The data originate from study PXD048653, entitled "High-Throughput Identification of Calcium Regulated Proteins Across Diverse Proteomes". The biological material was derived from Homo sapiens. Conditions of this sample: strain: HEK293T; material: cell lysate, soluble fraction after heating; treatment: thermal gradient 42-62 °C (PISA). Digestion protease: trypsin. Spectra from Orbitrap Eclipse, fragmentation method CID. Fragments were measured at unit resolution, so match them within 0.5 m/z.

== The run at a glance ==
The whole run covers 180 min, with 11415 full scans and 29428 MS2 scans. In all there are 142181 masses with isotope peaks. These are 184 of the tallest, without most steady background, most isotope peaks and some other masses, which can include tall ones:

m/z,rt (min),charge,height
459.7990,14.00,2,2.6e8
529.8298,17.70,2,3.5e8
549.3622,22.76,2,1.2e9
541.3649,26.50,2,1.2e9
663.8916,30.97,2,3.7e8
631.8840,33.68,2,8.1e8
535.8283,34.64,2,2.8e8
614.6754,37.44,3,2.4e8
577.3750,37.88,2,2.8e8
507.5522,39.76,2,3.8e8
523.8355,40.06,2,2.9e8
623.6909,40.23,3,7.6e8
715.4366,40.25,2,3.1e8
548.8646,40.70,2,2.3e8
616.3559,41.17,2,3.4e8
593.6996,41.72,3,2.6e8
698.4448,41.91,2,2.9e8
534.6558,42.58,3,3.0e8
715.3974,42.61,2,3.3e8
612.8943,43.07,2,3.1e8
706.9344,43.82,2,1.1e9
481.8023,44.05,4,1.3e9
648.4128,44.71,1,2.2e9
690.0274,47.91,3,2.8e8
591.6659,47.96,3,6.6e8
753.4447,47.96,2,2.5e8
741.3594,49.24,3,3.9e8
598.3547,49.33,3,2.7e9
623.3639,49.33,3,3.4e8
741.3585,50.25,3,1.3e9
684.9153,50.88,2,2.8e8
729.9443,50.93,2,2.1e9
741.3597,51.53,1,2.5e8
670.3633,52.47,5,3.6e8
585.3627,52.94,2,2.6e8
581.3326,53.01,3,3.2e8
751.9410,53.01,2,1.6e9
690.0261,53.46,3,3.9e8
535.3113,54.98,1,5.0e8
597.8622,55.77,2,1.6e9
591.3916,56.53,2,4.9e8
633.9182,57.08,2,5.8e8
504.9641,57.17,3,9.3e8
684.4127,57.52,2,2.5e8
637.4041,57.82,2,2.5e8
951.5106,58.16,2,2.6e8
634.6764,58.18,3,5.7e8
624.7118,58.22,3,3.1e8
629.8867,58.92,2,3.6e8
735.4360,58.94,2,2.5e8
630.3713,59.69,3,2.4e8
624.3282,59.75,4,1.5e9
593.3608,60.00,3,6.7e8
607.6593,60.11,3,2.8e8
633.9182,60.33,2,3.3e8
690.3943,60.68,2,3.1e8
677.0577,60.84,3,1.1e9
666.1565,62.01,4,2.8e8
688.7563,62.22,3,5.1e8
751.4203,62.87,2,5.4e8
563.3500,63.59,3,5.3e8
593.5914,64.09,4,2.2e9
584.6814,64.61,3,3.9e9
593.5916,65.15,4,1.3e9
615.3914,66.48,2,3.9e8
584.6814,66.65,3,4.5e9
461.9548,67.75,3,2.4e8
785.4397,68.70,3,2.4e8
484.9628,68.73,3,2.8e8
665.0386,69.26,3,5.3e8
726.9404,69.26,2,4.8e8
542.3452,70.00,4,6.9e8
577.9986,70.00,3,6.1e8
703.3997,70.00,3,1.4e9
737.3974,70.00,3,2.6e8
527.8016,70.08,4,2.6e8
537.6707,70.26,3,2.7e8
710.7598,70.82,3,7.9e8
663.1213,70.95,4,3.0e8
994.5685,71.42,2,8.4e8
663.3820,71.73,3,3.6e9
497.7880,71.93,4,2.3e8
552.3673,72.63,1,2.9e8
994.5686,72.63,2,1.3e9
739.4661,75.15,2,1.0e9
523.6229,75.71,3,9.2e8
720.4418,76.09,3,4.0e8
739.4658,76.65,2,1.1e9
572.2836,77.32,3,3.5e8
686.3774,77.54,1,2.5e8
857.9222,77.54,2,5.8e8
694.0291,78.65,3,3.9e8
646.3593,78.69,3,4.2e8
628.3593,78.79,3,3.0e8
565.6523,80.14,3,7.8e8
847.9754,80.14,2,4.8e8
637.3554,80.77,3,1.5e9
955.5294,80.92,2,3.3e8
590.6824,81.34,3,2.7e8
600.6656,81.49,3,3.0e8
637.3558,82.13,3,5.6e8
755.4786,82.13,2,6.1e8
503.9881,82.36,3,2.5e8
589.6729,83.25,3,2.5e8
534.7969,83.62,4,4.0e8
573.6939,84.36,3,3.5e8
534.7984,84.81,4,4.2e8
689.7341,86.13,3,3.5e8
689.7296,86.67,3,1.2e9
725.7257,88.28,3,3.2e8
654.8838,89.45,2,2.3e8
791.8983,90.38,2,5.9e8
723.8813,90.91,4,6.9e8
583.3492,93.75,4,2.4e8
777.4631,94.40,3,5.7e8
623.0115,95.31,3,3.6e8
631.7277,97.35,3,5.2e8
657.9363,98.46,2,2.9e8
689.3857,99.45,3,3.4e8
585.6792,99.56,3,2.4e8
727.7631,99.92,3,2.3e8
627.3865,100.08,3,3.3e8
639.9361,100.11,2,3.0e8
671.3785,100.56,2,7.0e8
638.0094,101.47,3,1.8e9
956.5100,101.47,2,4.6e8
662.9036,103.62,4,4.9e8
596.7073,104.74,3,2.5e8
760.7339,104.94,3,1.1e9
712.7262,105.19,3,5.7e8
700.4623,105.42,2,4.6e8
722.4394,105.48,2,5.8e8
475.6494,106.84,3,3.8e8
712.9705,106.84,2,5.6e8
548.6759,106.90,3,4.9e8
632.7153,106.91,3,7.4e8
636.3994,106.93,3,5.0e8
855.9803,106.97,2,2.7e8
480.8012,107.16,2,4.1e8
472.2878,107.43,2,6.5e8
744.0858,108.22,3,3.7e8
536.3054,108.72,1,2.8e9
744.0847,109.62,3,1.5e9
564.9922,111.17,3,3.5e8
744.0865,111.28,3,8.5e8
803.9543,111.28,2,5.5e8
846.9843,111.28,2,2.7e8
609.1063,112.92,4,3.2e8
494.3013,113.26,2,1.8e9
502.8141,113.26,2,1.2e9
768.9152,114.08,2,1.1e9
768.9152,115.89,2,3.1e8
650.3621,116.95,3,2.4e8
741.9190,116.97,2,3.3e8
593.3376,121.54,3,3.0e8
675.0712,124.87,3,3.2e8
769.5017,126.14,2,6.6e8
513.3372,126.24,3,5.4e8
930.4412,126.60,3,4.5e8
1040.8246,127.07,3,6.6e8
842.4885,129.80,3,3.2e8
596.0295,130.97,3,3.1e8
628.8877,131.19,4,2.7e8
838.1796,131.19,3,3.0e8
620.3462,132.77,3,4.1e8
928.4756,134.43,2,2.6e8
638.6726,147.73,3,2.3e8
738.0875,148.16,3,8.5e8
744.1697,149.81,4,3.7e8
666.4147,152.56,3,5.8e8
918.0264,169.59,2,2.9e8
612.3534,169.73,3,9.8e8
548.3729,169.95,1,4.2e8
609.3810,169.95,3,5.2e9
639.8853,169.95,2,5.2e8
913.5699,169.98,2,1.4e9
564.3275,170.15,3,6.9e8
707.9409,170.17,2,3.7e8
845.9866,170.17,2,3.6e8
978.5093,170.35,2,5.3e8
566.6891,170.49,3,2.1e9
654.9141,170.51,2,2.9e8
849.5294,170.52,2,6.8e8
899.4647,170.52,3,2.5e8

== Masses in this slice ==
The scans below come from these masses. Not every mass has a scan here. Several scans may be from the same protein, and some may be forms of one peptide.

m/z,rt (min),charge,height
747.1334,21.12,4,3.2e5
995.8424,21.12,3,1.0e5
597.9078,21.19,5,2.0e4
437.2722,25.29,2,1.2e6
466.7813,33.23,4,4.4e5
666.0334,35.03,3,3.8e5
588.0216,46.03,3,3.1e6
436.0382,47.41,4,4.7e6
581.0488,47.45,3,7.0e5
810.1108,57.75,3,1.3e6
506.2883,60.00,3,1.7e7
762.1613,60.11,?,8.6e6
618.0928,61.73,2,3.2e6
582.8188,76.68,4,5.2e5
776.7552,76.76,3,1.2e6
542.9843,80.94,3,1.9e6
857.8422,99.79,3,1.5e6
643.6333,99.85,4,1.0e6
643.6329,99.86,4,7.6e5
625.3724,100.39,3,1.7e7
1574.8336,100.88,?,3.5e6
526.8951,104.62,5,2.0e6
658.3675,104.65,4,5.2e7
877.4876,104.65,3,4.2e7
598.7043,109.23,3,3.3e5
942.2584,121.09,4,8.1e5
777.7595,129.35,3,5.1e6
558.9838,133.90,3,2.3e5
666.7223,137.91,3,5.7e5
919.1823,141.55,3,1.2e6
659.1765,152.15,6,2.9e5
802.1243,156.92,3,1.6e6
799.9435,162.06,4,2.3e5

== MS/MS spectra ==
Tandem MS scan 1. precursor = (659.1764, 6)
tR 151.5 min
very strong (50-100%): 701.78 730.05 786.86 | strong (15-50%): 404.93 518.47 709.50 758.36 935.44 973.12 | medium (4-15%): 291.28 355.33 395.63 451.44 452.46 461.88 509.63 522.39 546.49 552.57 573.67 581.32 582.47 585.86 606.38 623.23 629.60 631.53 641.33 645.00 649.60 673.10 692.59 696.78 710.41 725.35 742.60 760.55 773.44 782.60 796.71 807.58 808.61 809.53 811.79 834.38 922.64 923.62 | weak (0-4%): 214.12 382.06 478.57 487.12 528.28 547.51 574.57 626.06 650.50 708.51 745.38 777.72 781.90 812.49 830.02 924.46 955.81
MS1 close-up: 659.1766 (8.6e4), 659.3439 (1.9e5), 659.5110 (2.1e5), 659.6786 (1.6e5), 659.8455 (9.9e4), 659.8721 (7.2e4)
Assignments:
  355.33 b3++
  404.93 b4++
  452.46 b1
  461.88 b5++
  518.47 b6++
  581.32 b2
  582.47 b2 isotope
  606.38 y5
  709.50 b3
  710.41 b3 isotope
  758.36 b17+++
  782.60 y13++
  808.61 b4
  809.53 b4 isotope
  922.64 b5
  923.62 b5 isotope
Hits:
#1 [+304.2071]-FEQVNLLDSNAVHHIIHDFQPHVIVHC[+57.0215]AAER 90%

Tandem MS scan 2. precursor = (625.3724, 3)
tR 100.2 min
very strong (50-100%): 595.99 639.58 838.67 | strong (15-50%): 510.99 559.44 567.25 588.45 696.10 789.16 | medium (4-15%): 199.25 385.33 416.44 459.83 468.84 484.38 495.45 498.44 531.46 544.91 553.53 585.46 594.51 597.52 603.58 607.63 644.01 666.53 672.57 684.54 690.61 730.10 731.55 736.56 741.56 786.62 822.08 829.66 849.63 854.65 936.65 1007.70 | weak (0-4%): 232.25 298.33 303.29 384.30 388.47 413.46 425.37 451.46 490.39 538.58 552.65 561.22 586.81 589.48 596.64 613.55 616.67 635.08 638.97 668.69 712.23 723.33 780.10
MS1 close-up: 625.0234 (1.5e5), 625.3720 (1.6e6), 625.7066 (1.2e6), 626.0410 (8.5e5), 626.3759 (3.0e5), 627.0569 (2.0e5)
Assignments:
  199.25 b2
  232.25 y2
  298.33 b3
  303.29 y3
  413.46 b4
  416.44 y4
  484.38 b5
  510.99 y7++
  531.46 y5
  553.53 y14-H2O+++
  567.25 y8++
  588.45 y6
  589.48 y6 isotope
  595.99 y9++
  597.52 b6
  639.58 y10++
  644.01 b10++
  666.53 b7-H2O
  672.57 b11++
  684.54 b7
  696.10 y11++
  730.10 b12++
  731.55 y12++
  741.56 b8
  786.62 b13++
  789.16 y13++
  822.08 b14++
  838.67 y14++
  854.65 b9
Hits:
#1 VVVDALSGLK[+304.2071]GDLAGR 99%

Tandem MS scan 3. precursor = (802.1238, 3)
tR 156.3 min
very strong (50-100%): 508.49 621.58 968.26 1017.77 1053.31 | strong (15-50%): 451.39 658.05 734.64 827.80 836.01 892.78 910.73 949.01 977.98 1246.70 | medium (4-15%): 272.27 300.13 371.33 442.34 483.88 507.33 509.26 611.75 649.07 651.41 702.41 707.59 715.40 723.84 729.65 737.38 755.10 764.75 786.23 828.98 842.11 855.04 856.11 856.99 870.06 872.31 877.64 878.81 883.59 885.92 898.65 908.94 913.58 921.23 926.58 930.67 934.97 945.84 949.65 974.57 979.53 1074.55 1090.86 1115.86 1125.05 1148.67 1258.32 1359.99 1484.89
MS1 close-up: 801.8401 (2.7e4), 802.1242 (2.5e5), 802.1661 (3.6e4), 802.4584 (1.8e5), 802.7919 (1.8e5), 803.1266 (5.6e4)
Assignments:
  272.27 a2
  371.33 b3
  442.34 a4
  451.39 y1
  508.49 y2
  621.58 y3
  649.07 y9-H2O++
  658.05 y9++
  707.59 y10++
  734.64 y4
  764.75 y11++
  836.01 b14++
  877.64 b7
  883.59 b15-H2O++
  892.78 b15++
  910.73 y13++
  949.01 b16++
  968.26 y14++
  974.57 b8-NH3
  977.98 b17++
  1017.77 y15++
  1053.31 y16++
  1246.70 b10
Hits:
#1 WLAVDYENVRPDIVLLGK[+304.2071] 99%

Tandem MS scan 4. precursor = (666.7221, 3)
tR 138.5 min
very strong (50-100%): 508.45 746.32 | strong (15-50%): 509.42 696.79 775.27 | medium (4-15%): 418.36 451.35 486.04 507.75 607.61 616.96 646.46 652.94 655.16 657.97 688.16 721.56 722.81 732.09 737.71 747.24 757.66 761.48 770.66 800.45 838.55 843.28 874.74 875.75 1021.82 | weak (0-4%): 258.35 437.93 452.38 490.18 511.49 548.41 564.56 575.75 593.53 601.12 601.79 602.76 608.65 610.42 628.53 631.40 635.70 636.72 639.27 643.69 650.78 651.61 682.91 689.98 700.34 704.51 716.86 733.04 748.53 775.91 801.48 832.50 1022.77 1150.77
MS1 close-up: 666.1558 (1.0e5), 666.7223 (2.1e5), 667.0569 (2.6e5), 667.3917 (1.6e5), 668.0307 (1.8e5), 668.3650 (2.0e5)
Assignments:
  418.36 b1
  451.35 y1
  452.38 y1 isotope
  508.45 y2
  509.42 y2 isotope
  607.61 y3
  608.65 y3 isotope
  628.53 b3-H2O
  646.46 b3
  696.79 b9++
  704.51 y4-NH3
  721.56 y4
  746.32 b10++
  761.48 b4
  874.74 b5
  875.75 b5 isotope
  1021.82 b6
  1022.77 b6 isotope
Hits:
#1 [+304.2071]-LVEDIFQQNVGK[+304.2071] 99%

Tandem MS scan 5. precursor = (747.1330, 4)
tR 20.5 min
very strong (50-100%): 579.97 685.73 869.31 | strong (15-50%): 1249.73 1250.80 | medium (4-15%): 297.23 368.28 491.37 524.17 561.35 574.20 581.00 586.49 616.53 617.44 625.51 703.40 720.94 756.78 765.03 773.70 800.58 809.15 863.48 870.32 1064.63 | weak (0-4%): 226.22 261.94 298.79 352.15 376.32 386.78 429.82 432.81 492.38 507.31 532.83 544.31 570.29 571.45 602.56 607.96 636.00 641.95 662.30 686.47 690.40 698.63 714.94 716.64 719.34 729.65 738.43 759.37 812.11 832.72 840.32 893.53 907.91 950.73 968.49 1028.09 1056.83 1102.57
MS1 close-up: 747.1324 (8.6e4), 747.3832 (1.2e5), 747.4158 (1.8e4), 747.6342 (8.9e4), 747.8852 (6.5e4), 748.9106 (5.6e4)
Assignments:
  376.32 b1
  491.37 b2
  492.38 b2 isotope
  579.97 y14+++
  586.49 y8++
  616.53 y15-H2O+++ or b9-H2O++
  625.51 b9++
  685.73 y10++
  703.40 b4
  720.94 y11++
  809.15 b13++
  863.48 b5
  869.31 y14++
  907.91 b15++
  1064.63 b7
  1249.73 b9
  1250.80 b9 isotope
Hits:
#1 [+304.2071]-ADPDC[+57.0215]SNGQPQAAPTPGAPQNRK[+304.2071] 99%

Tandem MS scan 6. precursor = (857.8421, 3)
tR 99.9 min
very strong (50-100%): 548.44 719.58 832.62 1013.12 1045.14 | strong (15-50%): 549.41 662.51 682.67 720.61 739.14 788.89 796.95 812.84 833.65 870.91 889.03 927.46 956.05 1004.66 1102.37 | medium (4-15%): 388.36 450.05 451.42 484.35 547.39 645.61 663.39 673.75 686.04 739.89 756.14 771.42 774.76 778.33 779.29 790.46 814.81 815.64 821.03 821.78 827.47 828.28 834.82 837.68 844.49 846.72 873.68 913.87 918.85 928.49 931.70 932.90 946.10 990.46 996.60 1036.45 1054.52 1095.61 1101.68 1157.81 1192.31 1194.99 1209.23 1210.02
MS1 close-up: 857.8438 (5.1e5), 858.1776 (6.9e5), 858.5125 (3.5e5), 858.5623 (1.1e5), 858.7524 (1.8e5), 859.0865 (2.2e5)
Assignments:
  451.42 y1
  484.35 b5
  548.44 y2
  549.41 y2 isotope
  662.51 y3
  663.39 y3 isotope
  682.67 y7++
  719.58 y4
  720.61 y4 isotope
  739.14 y8++
  788.89 y9++
  796.95 y17+++
  821.03 b13++
  832.62 y5
  833.65 y5 isotope
  870.91 b14++
  889.03 y11++
  927.46 b15++
  931.70 y6
  956.05 b16++
  996.60 b10
  1095.61 b11
  1101.68 y15++
Hits:
#1 ALGQNPTNAEVLK[+304.2071]VLGNPK[+304.2071] 99%

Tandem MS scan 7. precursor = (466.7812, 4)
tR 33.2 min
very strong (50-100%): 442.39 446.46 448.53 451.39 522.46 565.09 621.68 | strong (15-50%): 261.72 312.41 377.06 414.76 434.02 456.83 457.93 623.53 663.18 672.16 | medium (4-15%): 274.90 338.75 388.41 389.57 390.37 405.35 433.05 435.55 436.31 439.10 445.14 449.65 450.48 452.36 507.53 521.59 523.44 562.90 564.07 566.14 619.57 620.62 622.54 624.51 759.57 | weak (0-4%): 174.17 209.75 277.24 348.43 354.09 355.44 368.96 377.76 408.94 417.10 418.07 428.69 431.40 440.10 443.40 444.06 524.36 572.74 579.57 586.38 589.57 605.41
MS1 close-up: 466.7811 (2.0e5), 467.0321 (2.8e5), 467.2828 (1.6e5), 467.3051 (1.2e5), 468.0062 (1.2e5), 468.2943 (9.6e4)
Assignments:
  261.72 y2++
  312.41 y3++
  368.96 y4++
  434.02 b2++
  451.39 y1
  452.36 y1 isotope
  522.46 y2
  523.44 y2 isotope
  565.09 b4++
  605.41 y3-H2O
  621.68 b5++
  623.53 y3
  624.51 y3 isotope
  663.18 b6-H2O++
  672.16 b6++
Hits:
#1 [+304.2071]-EK[+304.2071]M[+15.9949]DLTAK[+304.2071] 98%

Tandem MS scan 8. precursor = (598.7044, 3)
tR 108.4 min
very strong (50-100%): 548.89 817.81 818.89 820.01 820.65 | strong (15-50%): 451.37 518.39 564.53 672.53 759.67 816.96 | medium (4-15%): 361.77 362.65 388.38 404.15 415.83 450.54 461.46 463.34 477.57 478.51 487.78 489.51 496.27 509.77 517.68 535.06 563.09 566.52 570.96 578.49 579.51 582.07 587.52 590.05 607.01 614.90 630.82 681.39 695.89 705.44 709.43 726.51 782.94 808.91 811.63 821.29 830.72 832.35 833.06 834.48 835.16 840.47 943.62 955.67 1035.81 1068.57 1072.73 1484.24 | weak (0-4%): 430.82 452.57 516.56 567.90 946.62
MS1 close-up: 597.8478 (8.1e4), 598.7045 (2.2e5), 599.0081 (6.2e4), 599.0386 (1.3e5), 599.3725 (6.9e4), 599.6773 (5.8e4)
Assignments:
  361.77 y3++
  451.37 y1
  452.57 y1 isotope
  489.51 a2
  517.68 b2
  518.39 y6++
  566.52 y2
  672.53 b9++
  759.67 b4
  830.72 b5
  834.48 y4-NH3
  943.62 b6
  1035.81 y6
  1072.73 b7
Hits:
#1 [+304.2071]-VLLEAIERDK[+304.2071] 99%

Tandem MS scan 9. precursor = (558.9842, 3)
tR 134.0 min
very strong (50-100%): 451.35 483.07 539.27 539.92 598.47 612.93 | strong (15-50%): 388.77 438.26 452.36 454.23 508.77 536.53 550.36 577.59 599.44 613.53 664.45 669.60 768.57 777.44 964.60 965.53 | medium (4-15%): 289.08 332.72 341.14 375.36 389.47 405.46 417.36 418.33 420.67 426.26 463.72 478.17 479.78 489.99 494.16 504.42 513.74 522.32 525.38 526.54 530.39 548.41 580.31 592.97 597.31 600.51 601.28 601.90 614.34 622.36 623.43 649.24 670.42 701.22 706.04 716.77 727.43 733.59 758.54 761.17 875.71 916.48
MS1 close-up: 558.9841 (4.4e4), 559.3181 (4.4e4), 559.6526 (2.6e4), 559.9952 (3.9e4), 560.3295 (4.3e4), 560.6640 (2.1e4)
Assignments:
  388.77 b4++
  451.35 y1
  452.36 y1 isotope
  454.23 b5++
  483.07 b6++
  530.39 b7-H2O++
  539.27 b7++
  598.47 y2
  599.44 y2 isotope
  612.93 b8++
  758.54 b4-H2O
  768.57 y4
  964.60 b6
  965.53 b6 isotope
Hits:
#1 [+304.2071]-DENIMGLFK[+304.2071] 99%

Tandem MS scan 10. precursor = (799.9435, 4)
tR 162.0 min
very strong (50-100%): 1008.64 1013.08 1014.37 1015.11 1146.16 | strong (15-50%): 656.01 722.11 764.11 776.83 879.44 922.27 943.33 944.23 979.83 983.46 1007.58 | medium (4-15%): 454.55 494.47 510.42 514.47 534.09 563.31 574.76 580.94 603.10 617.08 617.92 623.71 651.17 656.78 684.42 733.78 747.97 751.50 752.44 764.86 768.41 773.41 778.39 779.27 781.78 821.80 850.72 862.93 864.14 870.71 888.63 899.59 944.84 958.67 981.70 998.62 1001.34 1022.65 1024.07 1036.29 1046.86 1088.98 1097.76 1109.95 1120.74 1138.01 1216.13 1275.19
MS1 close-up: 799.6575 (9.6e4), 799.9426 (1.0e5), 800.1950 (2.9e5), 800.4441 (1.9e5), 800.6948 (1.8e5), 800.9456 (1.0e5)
Assignments:
  454.55 b5++
  563.31 b2
  656.01 y11++ or y17+++
  722.11 b10++
  764.11 y20+++
  768.41 y6
  778.39 b11++
  870.71 b13-H2O++
  879.44 b13++ or a5
  944.23 b14++
  979.83 b15++
  983.46 y17++
  998.62 y8
  1008.64 b24+++
  1036.29 b16++
Hits:
#1 [+304.2071]-EETSRPPMPLITTEALQMVQLRPVR 99%

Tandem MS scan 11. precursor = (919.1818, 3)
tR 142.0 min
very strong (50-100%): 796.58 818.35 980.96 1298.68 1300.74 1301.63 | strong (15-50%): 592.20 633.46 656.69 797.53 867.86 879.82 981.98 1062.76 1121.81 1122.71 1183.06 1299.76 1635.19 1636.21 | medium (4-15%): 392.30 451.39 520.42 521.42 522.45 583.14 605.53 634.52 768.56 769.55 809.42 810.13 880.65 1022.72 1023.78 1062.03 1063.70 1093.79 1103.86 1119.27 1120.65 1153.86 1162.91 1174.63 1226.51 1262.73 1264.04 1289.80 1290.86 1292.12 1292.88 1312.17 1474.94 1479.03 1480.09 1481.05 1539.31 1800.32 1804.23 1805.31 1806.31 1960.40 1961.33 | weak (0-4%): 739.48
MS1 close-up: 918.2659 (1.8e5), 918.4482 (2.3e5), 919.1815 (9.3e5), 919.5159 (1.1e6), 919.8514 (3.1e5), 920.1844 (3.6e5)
Assignments:
  392.30 b1
  451.39 y1
  520.42 b2
  521.42 b2 isotope
  592.20 y7++
  605.53 a3
  633.46 b3
  634.52 b3 isotope
  656.69 y8++
  768.56 a4
  769.55 y10++
  796.58 b4
  797.53 b4 isotope
  818.35 y11++
  867.86 y12++
  879.82 y5
  880.65 y5 isotope
  980.96 y14++
  1022.72 b6
  1023.78 b6 isotope
  1062.03 y15++
  1093.79 a7
  1103.86 b7-H2O
  1121.81 b7
  1122.71 b7 isotope
  1183.06 y17++ or y7
  1312.17 y8
  1635.19 y11
  1636.21 y11 isotope
  1960.40 y14
  1961.33 y14 isotope
Hits:
#1 [+304.2071]-SQLYPEVPPEEFRPFLAK[+304.2071] 99%

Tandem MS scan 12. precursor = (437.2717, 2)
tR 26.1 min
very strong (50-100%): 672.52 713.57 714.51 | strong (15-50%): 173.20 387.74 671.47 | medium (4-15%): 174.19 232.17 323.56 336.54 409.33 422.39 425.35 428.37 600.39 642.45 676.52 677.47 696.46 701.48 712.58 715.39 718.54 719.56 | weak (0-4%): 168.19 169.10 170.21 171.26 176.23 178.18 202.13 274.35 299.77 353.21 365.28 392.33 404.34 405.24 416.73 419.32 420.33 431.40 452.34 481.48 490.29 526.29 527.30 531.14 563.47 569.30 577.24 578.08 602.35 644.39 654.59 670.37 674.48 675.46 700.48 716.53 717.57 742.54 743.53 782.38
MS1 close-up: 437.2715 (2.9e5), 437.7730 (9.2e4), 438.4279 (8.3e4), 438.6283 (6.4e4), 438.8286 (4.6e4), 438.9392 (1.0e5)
Assignments: none made
Hits: unassigned

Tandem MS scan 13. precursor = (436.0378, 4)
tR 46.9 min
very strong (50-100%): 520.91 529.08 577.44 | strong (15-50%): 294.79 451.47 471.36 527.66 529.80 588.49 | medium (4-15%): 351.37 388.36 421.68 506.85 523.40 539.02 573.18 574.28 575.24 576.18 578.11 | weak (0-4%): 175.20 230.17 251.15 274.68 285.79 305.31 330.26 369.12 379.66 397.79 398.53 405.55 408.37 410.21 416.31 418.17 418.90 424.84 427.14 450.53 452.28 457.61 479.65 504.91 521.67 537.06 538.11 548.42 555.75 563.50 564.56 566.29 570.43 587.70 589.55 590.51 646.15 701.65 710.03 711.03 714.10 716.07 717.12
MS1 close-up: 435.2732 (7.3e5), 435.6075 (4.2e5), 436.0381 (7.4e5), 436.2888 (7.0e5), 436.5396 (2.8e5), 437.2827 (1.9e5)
Assignments:
  294.79 y2++
  351.37 y3++
  397.79 b2++
  451.47 y1
  452.28 y1 isotope
  471.36 b3++
  520.91 b4++
  577.44 b5++
  588.49 y2
  589.55 y2 isotope
Hits:
#1 [+304.2071]-K[+304.2071]GFVLHK[+304.2071] 99%

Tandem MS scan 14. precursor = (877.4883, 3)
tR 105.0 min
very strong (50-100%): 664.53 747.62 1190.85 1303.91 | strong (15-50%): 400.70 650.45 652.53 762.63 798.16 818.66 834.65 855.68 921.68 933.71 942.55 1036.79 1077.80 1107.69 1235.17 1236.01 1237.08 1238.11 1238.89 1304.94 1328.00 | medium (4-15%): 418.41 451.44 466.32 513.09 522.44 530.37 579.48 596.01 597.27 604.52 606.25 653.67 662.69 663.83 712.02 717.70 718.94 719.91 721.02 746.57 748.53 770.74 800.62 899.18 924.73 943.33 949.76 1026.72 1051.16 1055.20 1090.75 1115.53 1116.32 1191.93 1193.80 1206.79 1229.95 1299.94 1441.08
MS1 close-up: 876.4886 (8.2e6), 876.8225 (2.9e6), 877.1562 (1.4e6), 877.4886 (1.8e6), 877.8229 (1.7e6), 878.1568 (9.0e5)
Assignments:
  418.41 b1
  451.44 y1
  522.44 y2
  579.48 y3
  604.52 b3
  650.45 y4
  652.53 y11++
  664.53 b9++
  712.02 y12-H2O++
  717.70 b4
  721.02 y12++
  747.62 y5
  748.53 y5 isotope
  762.63 b11++
  798.16 b12++
  800.62 b5-H2O
  818.66 b5
  834.65 y6
  855.68 b13++
  899.18 b14++
  921.68 y7
  933.71 b15-H2O++
  942.55 b15++
  949.76 b6
  1026.72 b17++
  1036.79 y8
  1055.20 b18++
  1077.80 b7
  1090.75 b19++ or y9-NH3
  1107.69 y9
  1190.85 b8
  1191.93 b8 isotope
  1206.79 y10
  1299.94 a9
  1303.91 y11
  1304.94 y11 isotope
  1328.00 b9
  1441.08 y12
Hits:
#1 [+304.2071]-LGELTMQLHPVADSSPAGAK[+304.2071] 99%

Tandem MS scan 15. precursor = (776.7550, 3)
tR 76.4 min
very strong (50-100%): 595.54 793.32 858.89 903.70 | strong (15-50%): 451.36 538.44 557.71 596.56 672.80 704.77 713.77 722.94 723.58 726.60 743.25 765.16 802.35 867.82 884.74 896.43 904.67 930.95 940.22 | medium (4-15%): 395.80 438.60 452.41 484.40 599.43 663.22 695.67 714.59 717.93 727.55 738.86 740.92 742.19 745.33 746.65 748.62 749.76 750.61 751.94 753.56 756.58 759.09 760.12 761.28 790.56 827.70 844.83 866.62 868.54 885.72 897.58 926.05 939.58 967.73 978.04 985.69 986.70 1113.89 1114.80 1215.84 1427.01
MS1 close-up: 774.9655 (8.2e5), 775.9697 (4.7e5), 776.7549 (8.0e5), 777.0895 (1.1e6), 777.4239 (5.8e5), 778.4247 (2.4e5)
Assignments:
  395.80 b5++
  451.36 y1
  538.44 y2
  557.71 b8++
  595.54 y3
  596.56 y3 isotope
  672.80 b10++
  704.77 y11-H2O++
  713.77 y11++
  722.94 b11++
  726.60 y4
  727.55 y4 isotope
  790.56 b5
  793.32 b13-H2O++
  802.35 b13++
  827.70 y5
  858.89 b14-H2O++
  866.62 y6-H2O
  867.82 b14++
  884.74 y6
  885.72 y6 isotope
  896.43 b15++
  903.70 b6
  904.67 b6 isotope
  939.58 b16++
  967.73 y7-H2O
  985.69 y7
  1113.89 b8
  1114.80 y8
  1215.84 y9
  1427.01 b11-H2O
Hits:
#1 [+304.2071]-HGFSGIPITETGTMGSK[+304.2071] 99%

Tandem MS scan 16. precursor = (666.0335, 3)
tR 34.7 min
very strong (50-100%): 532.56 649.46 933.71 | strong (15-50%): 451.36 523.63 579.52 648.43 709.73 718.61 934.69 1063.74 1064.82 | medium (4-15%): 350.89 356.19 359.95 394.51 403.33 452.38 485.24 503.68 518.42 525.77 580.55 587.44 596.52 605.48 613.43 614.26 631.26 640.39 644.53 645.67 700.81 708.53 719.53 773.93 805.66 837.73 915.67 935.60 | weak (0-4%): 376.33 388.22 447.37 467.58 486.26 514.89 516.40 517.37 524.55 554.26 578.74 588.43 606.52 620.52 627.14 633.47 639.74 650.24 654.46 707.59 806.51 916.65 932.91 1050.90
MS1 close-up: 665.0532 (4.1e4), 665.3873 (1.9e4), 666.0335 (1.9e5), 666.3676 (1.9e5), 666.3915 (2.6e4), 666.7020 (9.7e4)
Assignments:
  376.33 b1
  394.51 b6-H2O++
  403.33 b6++
  447.37 b2
  451.36 y1
  452.38 y1 isotope
  518.42 b3
  523.63 y6-H2O++
  532.56 y6++
  579.52 y2
  587.44 b4-H2O or y7-H2O++
  596.52 y7++
  605.48 b4
  606.52 b4 isotope
  708.53 y3
  709.73 b11++
  718.61 b5
  719.53 b5 isotope
  805.66 b6
  806.51 b6 isotope
  837.73 y4
  915.67 b7-H2O
  933.71 b7
  934.69 b7 isotope
  1063.74 y6
Hits:
#1 [+304.2071]-AAASLSQPEEEQK[+304.2071] 99%

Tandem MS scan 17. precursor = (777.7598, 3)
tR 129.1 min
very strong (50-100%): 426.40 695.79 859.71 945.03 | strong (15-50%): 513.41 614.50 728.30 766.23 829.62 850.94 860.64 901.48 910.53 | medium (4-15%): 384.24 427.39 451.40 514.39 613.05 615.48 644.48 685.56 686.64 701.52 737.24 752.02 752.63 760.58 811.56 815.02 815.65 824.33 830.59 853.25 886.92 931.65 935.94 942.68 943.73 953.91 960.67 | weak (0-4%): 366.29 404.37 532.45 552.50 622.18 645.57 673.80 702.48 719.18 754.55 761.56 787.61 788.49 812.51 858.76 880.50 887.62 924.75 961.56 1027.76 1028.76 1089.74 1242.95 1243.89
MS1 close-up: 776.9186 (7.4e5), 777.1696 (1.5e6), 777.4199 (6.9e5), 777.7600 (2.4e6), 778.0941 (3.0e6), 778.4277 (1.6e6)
Assignments:
  404.37 b1
  426.40 y4
  427.39 y4 isotope
  513.41 y5
  514.39 y5 isotope
  532.45 b3
  613.05 b10-H2O++
  614.50 y6
  615.48 y6 isotope
  622.18 b10++
  685.56 y7
  695.79 b11++
  737.24 y15++
  752.02 b12++
  754.55 y8-H2O
  760.58 b5
  761.56 b5 isotope
  811.56 y9-H2O
  824.33 b14++
  829.62 y9
  830.59 y9 isotope
  850.94 b15-H2O++
  859.71 b6 or b15++
  935.94 y19++
  942.68 y10
  943.73 y10 isotope
  953.91 b17++
  1027.76 b8
  1028.76 b8 isotope
  1089.74 y11
  1242.95 b10
  1243.89 b10 isotope
Hits:
#1 [+304.2071]-VGALDVPASQFLGSATSPGPR 99%

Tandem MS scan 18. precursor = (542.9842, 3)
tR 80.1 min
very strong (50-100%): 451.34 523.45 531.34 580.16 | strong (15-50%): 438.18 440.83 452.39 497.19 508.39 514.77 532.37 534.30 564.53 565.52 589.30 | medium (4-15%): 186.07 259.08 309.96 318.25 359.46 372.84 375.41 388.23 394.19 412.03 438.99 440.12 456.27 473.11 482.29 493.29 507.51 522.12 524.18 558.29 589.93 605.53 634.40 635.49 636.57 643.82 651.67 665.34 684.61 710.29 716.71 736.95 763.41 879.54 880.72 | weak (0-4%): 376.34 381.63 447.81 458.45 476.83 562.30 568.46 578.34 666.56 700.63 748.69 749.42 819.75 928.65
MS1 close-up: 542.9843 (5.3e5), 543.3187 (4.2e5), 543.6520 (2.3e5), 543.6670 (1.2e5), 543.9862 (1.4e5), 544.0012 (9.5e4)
Assignments:
  375.41 y4++ or b4++
  440.12 y5++ or b5++
  451.34 y1
  497.19 b6++
  523.45 b7-H2O++
  564.53 y2
  580.16 b8-H2O++
  589.30 b8++
Hits:
#1 [+304.2071]-MLEAENALK[+304.2071] 55%
#2 something unlisted 45%

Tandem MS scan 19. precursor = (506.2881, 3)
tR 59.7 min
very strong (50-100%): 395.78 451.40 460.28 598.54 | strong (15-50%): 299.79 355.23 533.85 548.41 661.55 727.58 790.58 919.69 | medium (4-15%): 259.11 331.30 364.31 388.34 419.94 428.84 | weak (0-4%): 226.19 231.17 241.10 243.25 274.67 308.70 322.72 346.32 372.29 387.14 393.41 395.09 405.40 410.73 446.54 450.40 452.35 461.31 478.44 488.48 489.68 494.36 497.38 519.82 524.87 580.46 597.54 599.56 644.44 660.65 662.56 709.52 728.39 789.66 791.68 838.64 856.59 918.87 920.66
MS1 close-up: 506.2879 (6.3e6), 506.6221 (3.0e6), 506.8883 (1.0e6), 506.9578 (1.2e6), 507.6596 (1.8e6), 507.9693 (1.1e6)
Assignments:
  299.79 y2++
  331.30 b3++
  364.31 y3++
  395.78 b4++
  419.94 y4-H2O++
  428.84 y4++
  451.40 y1
  452.35 y1 isotope
  460.28 b5++
  533.85 b6++
  548.41 b2
  598.54 y2
  599.56 y2 isotope
  661.55 b3
  662.56 b3 isotope
  709.52 y3-H2O
  727.58 y3
  728.39 y3 isotope
  790.58 b4
  791.68 b4 isotope
  919.69 b5
  920.66 b5 isotope
Hits:
#1 [+304.2071]-DQLEEFK[+304.2071] 50%
#2 [+304.2071]-DQIEEFK[+304.2071] 50%

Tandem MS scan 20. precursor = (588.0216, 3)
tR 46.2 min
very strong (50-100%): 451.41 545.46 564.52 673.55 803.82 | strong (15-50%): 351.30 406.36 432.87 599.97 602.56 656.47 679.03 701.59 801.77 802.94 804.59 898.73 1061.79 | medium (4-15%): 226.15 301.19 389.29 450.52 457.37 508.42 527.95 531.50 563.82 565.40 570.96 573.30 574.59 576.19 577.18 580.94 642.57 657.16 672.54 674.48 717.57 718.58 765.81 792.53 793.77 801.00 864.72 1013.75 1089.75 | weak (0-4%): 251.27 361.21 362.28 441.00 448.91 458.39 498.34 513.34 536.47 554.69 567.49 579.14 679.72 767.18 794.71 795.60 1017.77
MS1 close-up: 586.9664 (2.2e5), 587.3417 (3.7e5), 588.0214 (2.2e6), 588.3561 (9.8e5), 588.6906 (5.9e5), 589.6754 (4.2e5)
Assignments:
  226.15 y1++
  351.30 y3++
  406.36 b1
  432.87 y4++
  451.41 y1
  531.50 b7++
  545.46 y6++
  564.52 y2
  565.40 y2 isotope
  574.59 a3
  580.94 y7++
  599.97 b8++
  602.56 b3
  656.47 b9++
  673.55 b4
  674.48 b4 isotope
  679.03 y9++
  701.59 y3
  864.72 y4
  898.73 b6
  1061.79 b7
  1089.75 y6
Hits:
#1 [+304.2071]-TPVAPQYHLK[+304.2071] 99%

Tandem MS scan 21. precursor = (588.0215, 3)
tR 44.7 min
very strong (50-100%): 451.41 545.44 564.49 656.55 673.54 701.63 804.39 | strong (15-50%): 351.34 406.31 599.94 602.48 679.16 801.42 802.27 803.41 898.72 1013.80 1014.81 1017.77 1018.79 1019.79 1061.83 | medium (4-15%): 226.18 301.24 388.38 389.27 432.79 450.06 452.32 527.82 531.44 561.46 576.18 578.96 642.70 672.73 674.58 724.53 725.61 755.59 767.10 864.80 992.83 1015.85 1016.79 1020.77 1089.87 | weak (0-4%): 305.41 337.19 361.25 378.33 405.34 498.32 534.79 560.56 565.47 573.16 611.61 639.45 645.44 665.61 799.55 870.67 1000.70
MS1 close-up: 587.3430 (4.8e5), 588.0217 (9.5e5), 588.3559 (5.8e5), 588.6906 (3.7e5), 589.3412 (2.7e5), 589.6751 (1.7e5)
Same precursor as scan 20, but 2 min earlier. Shared peaks include scan 20's y2, y3, y3++, y4, y4++, y6, y6++ and y9++.
Assignments:
  226.18 y1++
  351.34 y3++
  378.33 a1
  406.31 b1
  432.79 y4++
  450.06 b6++
  451.41 y1
  452.32 y1 isotope
  531.44 b7++
  545.44 y6++
  564.49 y2
  565.47 y2 isotope
  599.94 b8++
  602.48 b3
  656.55 b9++
  673.54 b4
  674.58 b4 isotope
  679.16 y9++
  701.63 y3
  864.80 y4
  898.72 b6
  992.83 y5
  1061.83 b7
  1089.87 y6
Hits:
#1 [+304.2071]-TPVAPQYHLK[+304.2071] 99%

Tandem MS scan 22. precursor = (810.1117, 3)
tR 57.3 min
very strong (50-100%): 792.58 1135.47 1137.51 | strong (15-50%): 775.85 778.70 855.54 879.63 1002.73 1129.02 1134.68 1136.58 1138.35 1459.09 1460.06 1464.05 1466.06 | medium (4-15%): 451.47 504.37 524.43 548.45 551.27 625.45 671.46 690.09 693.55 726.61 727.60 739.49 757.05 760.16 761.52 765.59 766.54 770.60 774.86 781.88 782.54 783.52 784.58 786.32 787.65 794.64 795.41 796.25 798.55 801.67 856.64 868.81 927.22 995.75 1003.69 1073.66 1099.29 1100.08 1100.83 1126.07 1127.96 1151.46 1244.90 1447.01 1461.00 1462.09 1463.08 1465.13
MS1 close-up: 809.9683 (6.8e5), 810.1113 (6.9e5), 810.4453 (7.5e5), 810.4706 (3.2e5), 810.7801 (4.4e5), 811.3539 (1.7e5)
Assignments:
  451.47 y1
  548.45 a3
  625.45 b9++
  690.09 b10++
  693.55 y3
  739.49 b11++
  766.54 y10-H2O++
  775.85 y10++
  868.81 b13++
  879.63 b6
  927.22 y13++
Hits:
#1 [+304.2071]-TAVSSELRTEVEENQK[+304.2071] 90%

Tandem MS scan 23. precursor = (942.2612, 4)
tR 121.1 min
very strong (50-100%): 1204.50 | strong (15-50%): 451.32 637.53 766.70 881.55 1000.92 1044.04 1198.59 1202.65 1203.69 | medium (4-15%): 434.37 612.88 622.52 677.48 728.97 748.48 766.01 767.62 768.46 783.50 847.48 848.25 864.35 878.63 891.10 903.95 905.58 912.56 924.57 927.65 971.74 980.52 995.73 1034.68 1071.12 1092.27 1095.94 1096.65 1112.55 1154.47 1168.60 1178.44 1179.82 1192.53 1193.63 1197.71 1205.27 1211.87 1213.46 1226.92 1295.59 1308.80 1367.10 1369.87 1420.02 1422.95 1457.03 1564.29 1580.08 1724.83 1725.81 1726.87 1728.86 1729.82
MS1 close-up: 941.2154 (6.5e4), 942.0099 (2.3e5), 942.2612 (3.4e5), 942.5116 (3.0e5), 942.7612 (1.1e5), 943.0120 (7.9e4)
Assignments:
  451.32 y1
  637.53 y2
  677.48 b3
  766.70 y3
  767.62 y3 isotope
  783.50 b8++
  847.48 b14+++
  881.55 y4
  905.58 b5
  912.56 b10++
  924.57 b16+++
  971.74 y11++
  1000.92 b18+++
  1034.68 b6
  1044.04 b19+++
  1226.92 y7
Hits:
#1 [+304.2071]-ENEVEEVK[+304.2071]EEGPK[+304.2071]EMTLDEWK[+304.2071] via the M+1 peak 99%

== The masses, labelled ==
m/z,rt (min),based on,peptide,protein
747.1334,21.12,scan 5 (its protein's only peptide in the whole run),[+304.2071]-ADPDC[+57.0215]SNGQPQAAPTPGAPQNRK[+304.2071],YJU2 (rests on one peptide)
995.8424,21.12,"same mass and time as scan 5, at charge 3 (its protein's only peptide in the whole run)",[+304.2071]-ADPDC[+57.0215]SNGQPQAAPTPGAPQNRK[+304.2071],YJU2 (rests on one peptide)
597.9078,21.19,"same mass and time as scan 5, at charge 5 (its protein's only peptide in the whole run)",[+304.2071]-ADPDC[+57.0215]SNGQPQAAPTPGAPQNRK[+304.2071],YJU2 (rests on one peptide)
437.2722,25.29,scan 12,unknown,-
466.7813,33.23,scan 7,[+304.2071]-EK[+304.2071]M[+15.9949]DLTAK[+304.2071],MDH1
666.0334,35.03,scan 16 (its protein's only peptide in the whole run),[+304.2071]-AAASLSQPEEEQK[+304.2071],TIMELESS (rests on one peptide)
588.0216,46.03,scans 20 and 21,[+304.2071]-TPVAPQYHLK[+304.2071],NHSL1
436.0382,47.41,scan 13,[+304.2071]-K[+304.2071]GFVLHK[+304.2071],SERBP1
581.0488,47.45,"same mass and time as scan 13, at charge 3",[+304.2071]-K[+304.2071]GFVLHK[+304.2071],SERBP1
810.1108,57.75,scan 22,[+304.2071]-TAVSSELRTEVEENQK[+304.2071],UGGT1
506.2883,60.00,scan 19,[+304.2071]-DQLEEFK[+304.2071] (I or L uncertain),MYL6B (or a close relative)
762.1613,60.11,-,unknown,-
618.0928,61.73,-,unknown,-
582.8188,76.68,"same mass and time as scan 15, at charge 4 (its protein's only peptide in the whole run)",[+304.2071]-HGFSGIPITETGTMGSK[+304.2071],IMPDH1 (rests on one peptide)
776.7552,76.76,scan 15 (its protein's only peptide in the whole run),[+304.2071]-HGFSGIPITETGTMGSK[+304.2071],IMPDH1 (rests on one peptide)
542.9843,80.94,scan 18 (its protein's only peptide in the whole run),[+304.2071]-MLEAENALK[+304.2071] (uncertain),"ARHGAP29, if the peptide is right (rests on one peptide)"
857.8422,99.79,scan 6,ALGQNPTNAEVLK[+304.2071]VLGNPK[+304.2071],MYL6B (or a close relative)
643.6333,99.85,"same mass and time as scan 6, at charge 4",ALGQNPTNAEVLK[+304.2071]VLGNPK[+304.2071],MYL6B (or a close relative)
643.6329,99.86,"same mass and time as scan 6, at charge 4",ALGQNPTNAEVLK[+304.2071]VLGNPK[+304.2071],MYL6B (or a close relative)
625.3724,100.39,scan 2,VVVDALSGLK[+304.2071]GDLAGR,CKMT1A
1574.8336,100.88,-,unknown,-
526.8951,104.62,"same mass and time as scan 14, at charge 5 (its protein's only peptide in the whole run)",[+304.2071]-LGELTMQLHPVADSSPAGAK[+304.2071],BACC1 (rests on one peptide)
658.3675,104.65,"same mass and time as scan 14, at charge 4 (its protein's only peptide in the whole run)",[+304.2071]-LGELTMQLHPVADSSPAGAK[+304.2071],BACC1 (rests on one peptide)
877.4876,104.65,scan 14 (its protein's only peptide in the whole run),[+304.2071]-LGELTMQLHPVADSSPAGAK[+304.2071],BACC1 (rests on one peptide)
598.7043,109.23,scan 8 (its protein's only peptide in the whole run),[+304.2071]-VLLEAIERDK[+304.2071],PRPF39 (rests on one peptide)
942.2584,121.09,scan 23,[+304.2071]-ENEVEEVK[+304.2071]EEGPK[+304.2071]EMTLDEWK[+304.2071] via the M+1 peak,SERBP1
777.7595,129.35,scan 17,[+304.2071]-VGALDVPASQFLGSATSPGPR,TSC2
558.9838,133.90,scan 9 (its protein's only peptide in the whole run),[+304.2071]-DENIMGLFK[+304.2071],CCDC66 (rests on one peptide)
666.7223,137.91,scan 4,[+304.2071]-LVEDIFQQNVGK[+304.2071],PHF8
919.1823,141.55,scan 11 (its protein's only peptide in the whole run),[+304.2071]-SQLYPEVPPEEFRPFLAK[+304.2071],COMMD1 (rests on one peptide)
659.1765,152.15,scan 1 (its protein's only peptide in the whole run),[+304.2071]-FEQVNLLDSNAVHHIIHDFQPHVIVHC[+57.0215]AAER,MAT2B (rests on one peptide)
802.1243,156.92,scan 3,WLAVDYENVRPDIVLLGK[+304.2071],OAT
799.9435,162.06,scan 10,[+304.2071]-EETSRPPMPLITTEALQMVQLRPVR,NHSL1

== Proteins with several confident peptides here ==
- Scans 6 and 19: 2 peptides of Myosin light chain 6B (MYL6B, P14649). These scans cover residues 64-70 and 95-113 of its 208 residues. Each could also come from a close relative.
- Scans 10, 20 and 21: 2 peptides of NHS-like protein 1 (NHSL1, Q5SYE7). These scans cover residues 1062-1086 and 1106-1115 of its 1610 residues.
- Scans 13 and 23: 2 peptides of SERPINE1 mRNA-binding protein 1 (SERBP1, Q8NC51). These scans cover residues 274-294 and 321-327 of its 408 residues.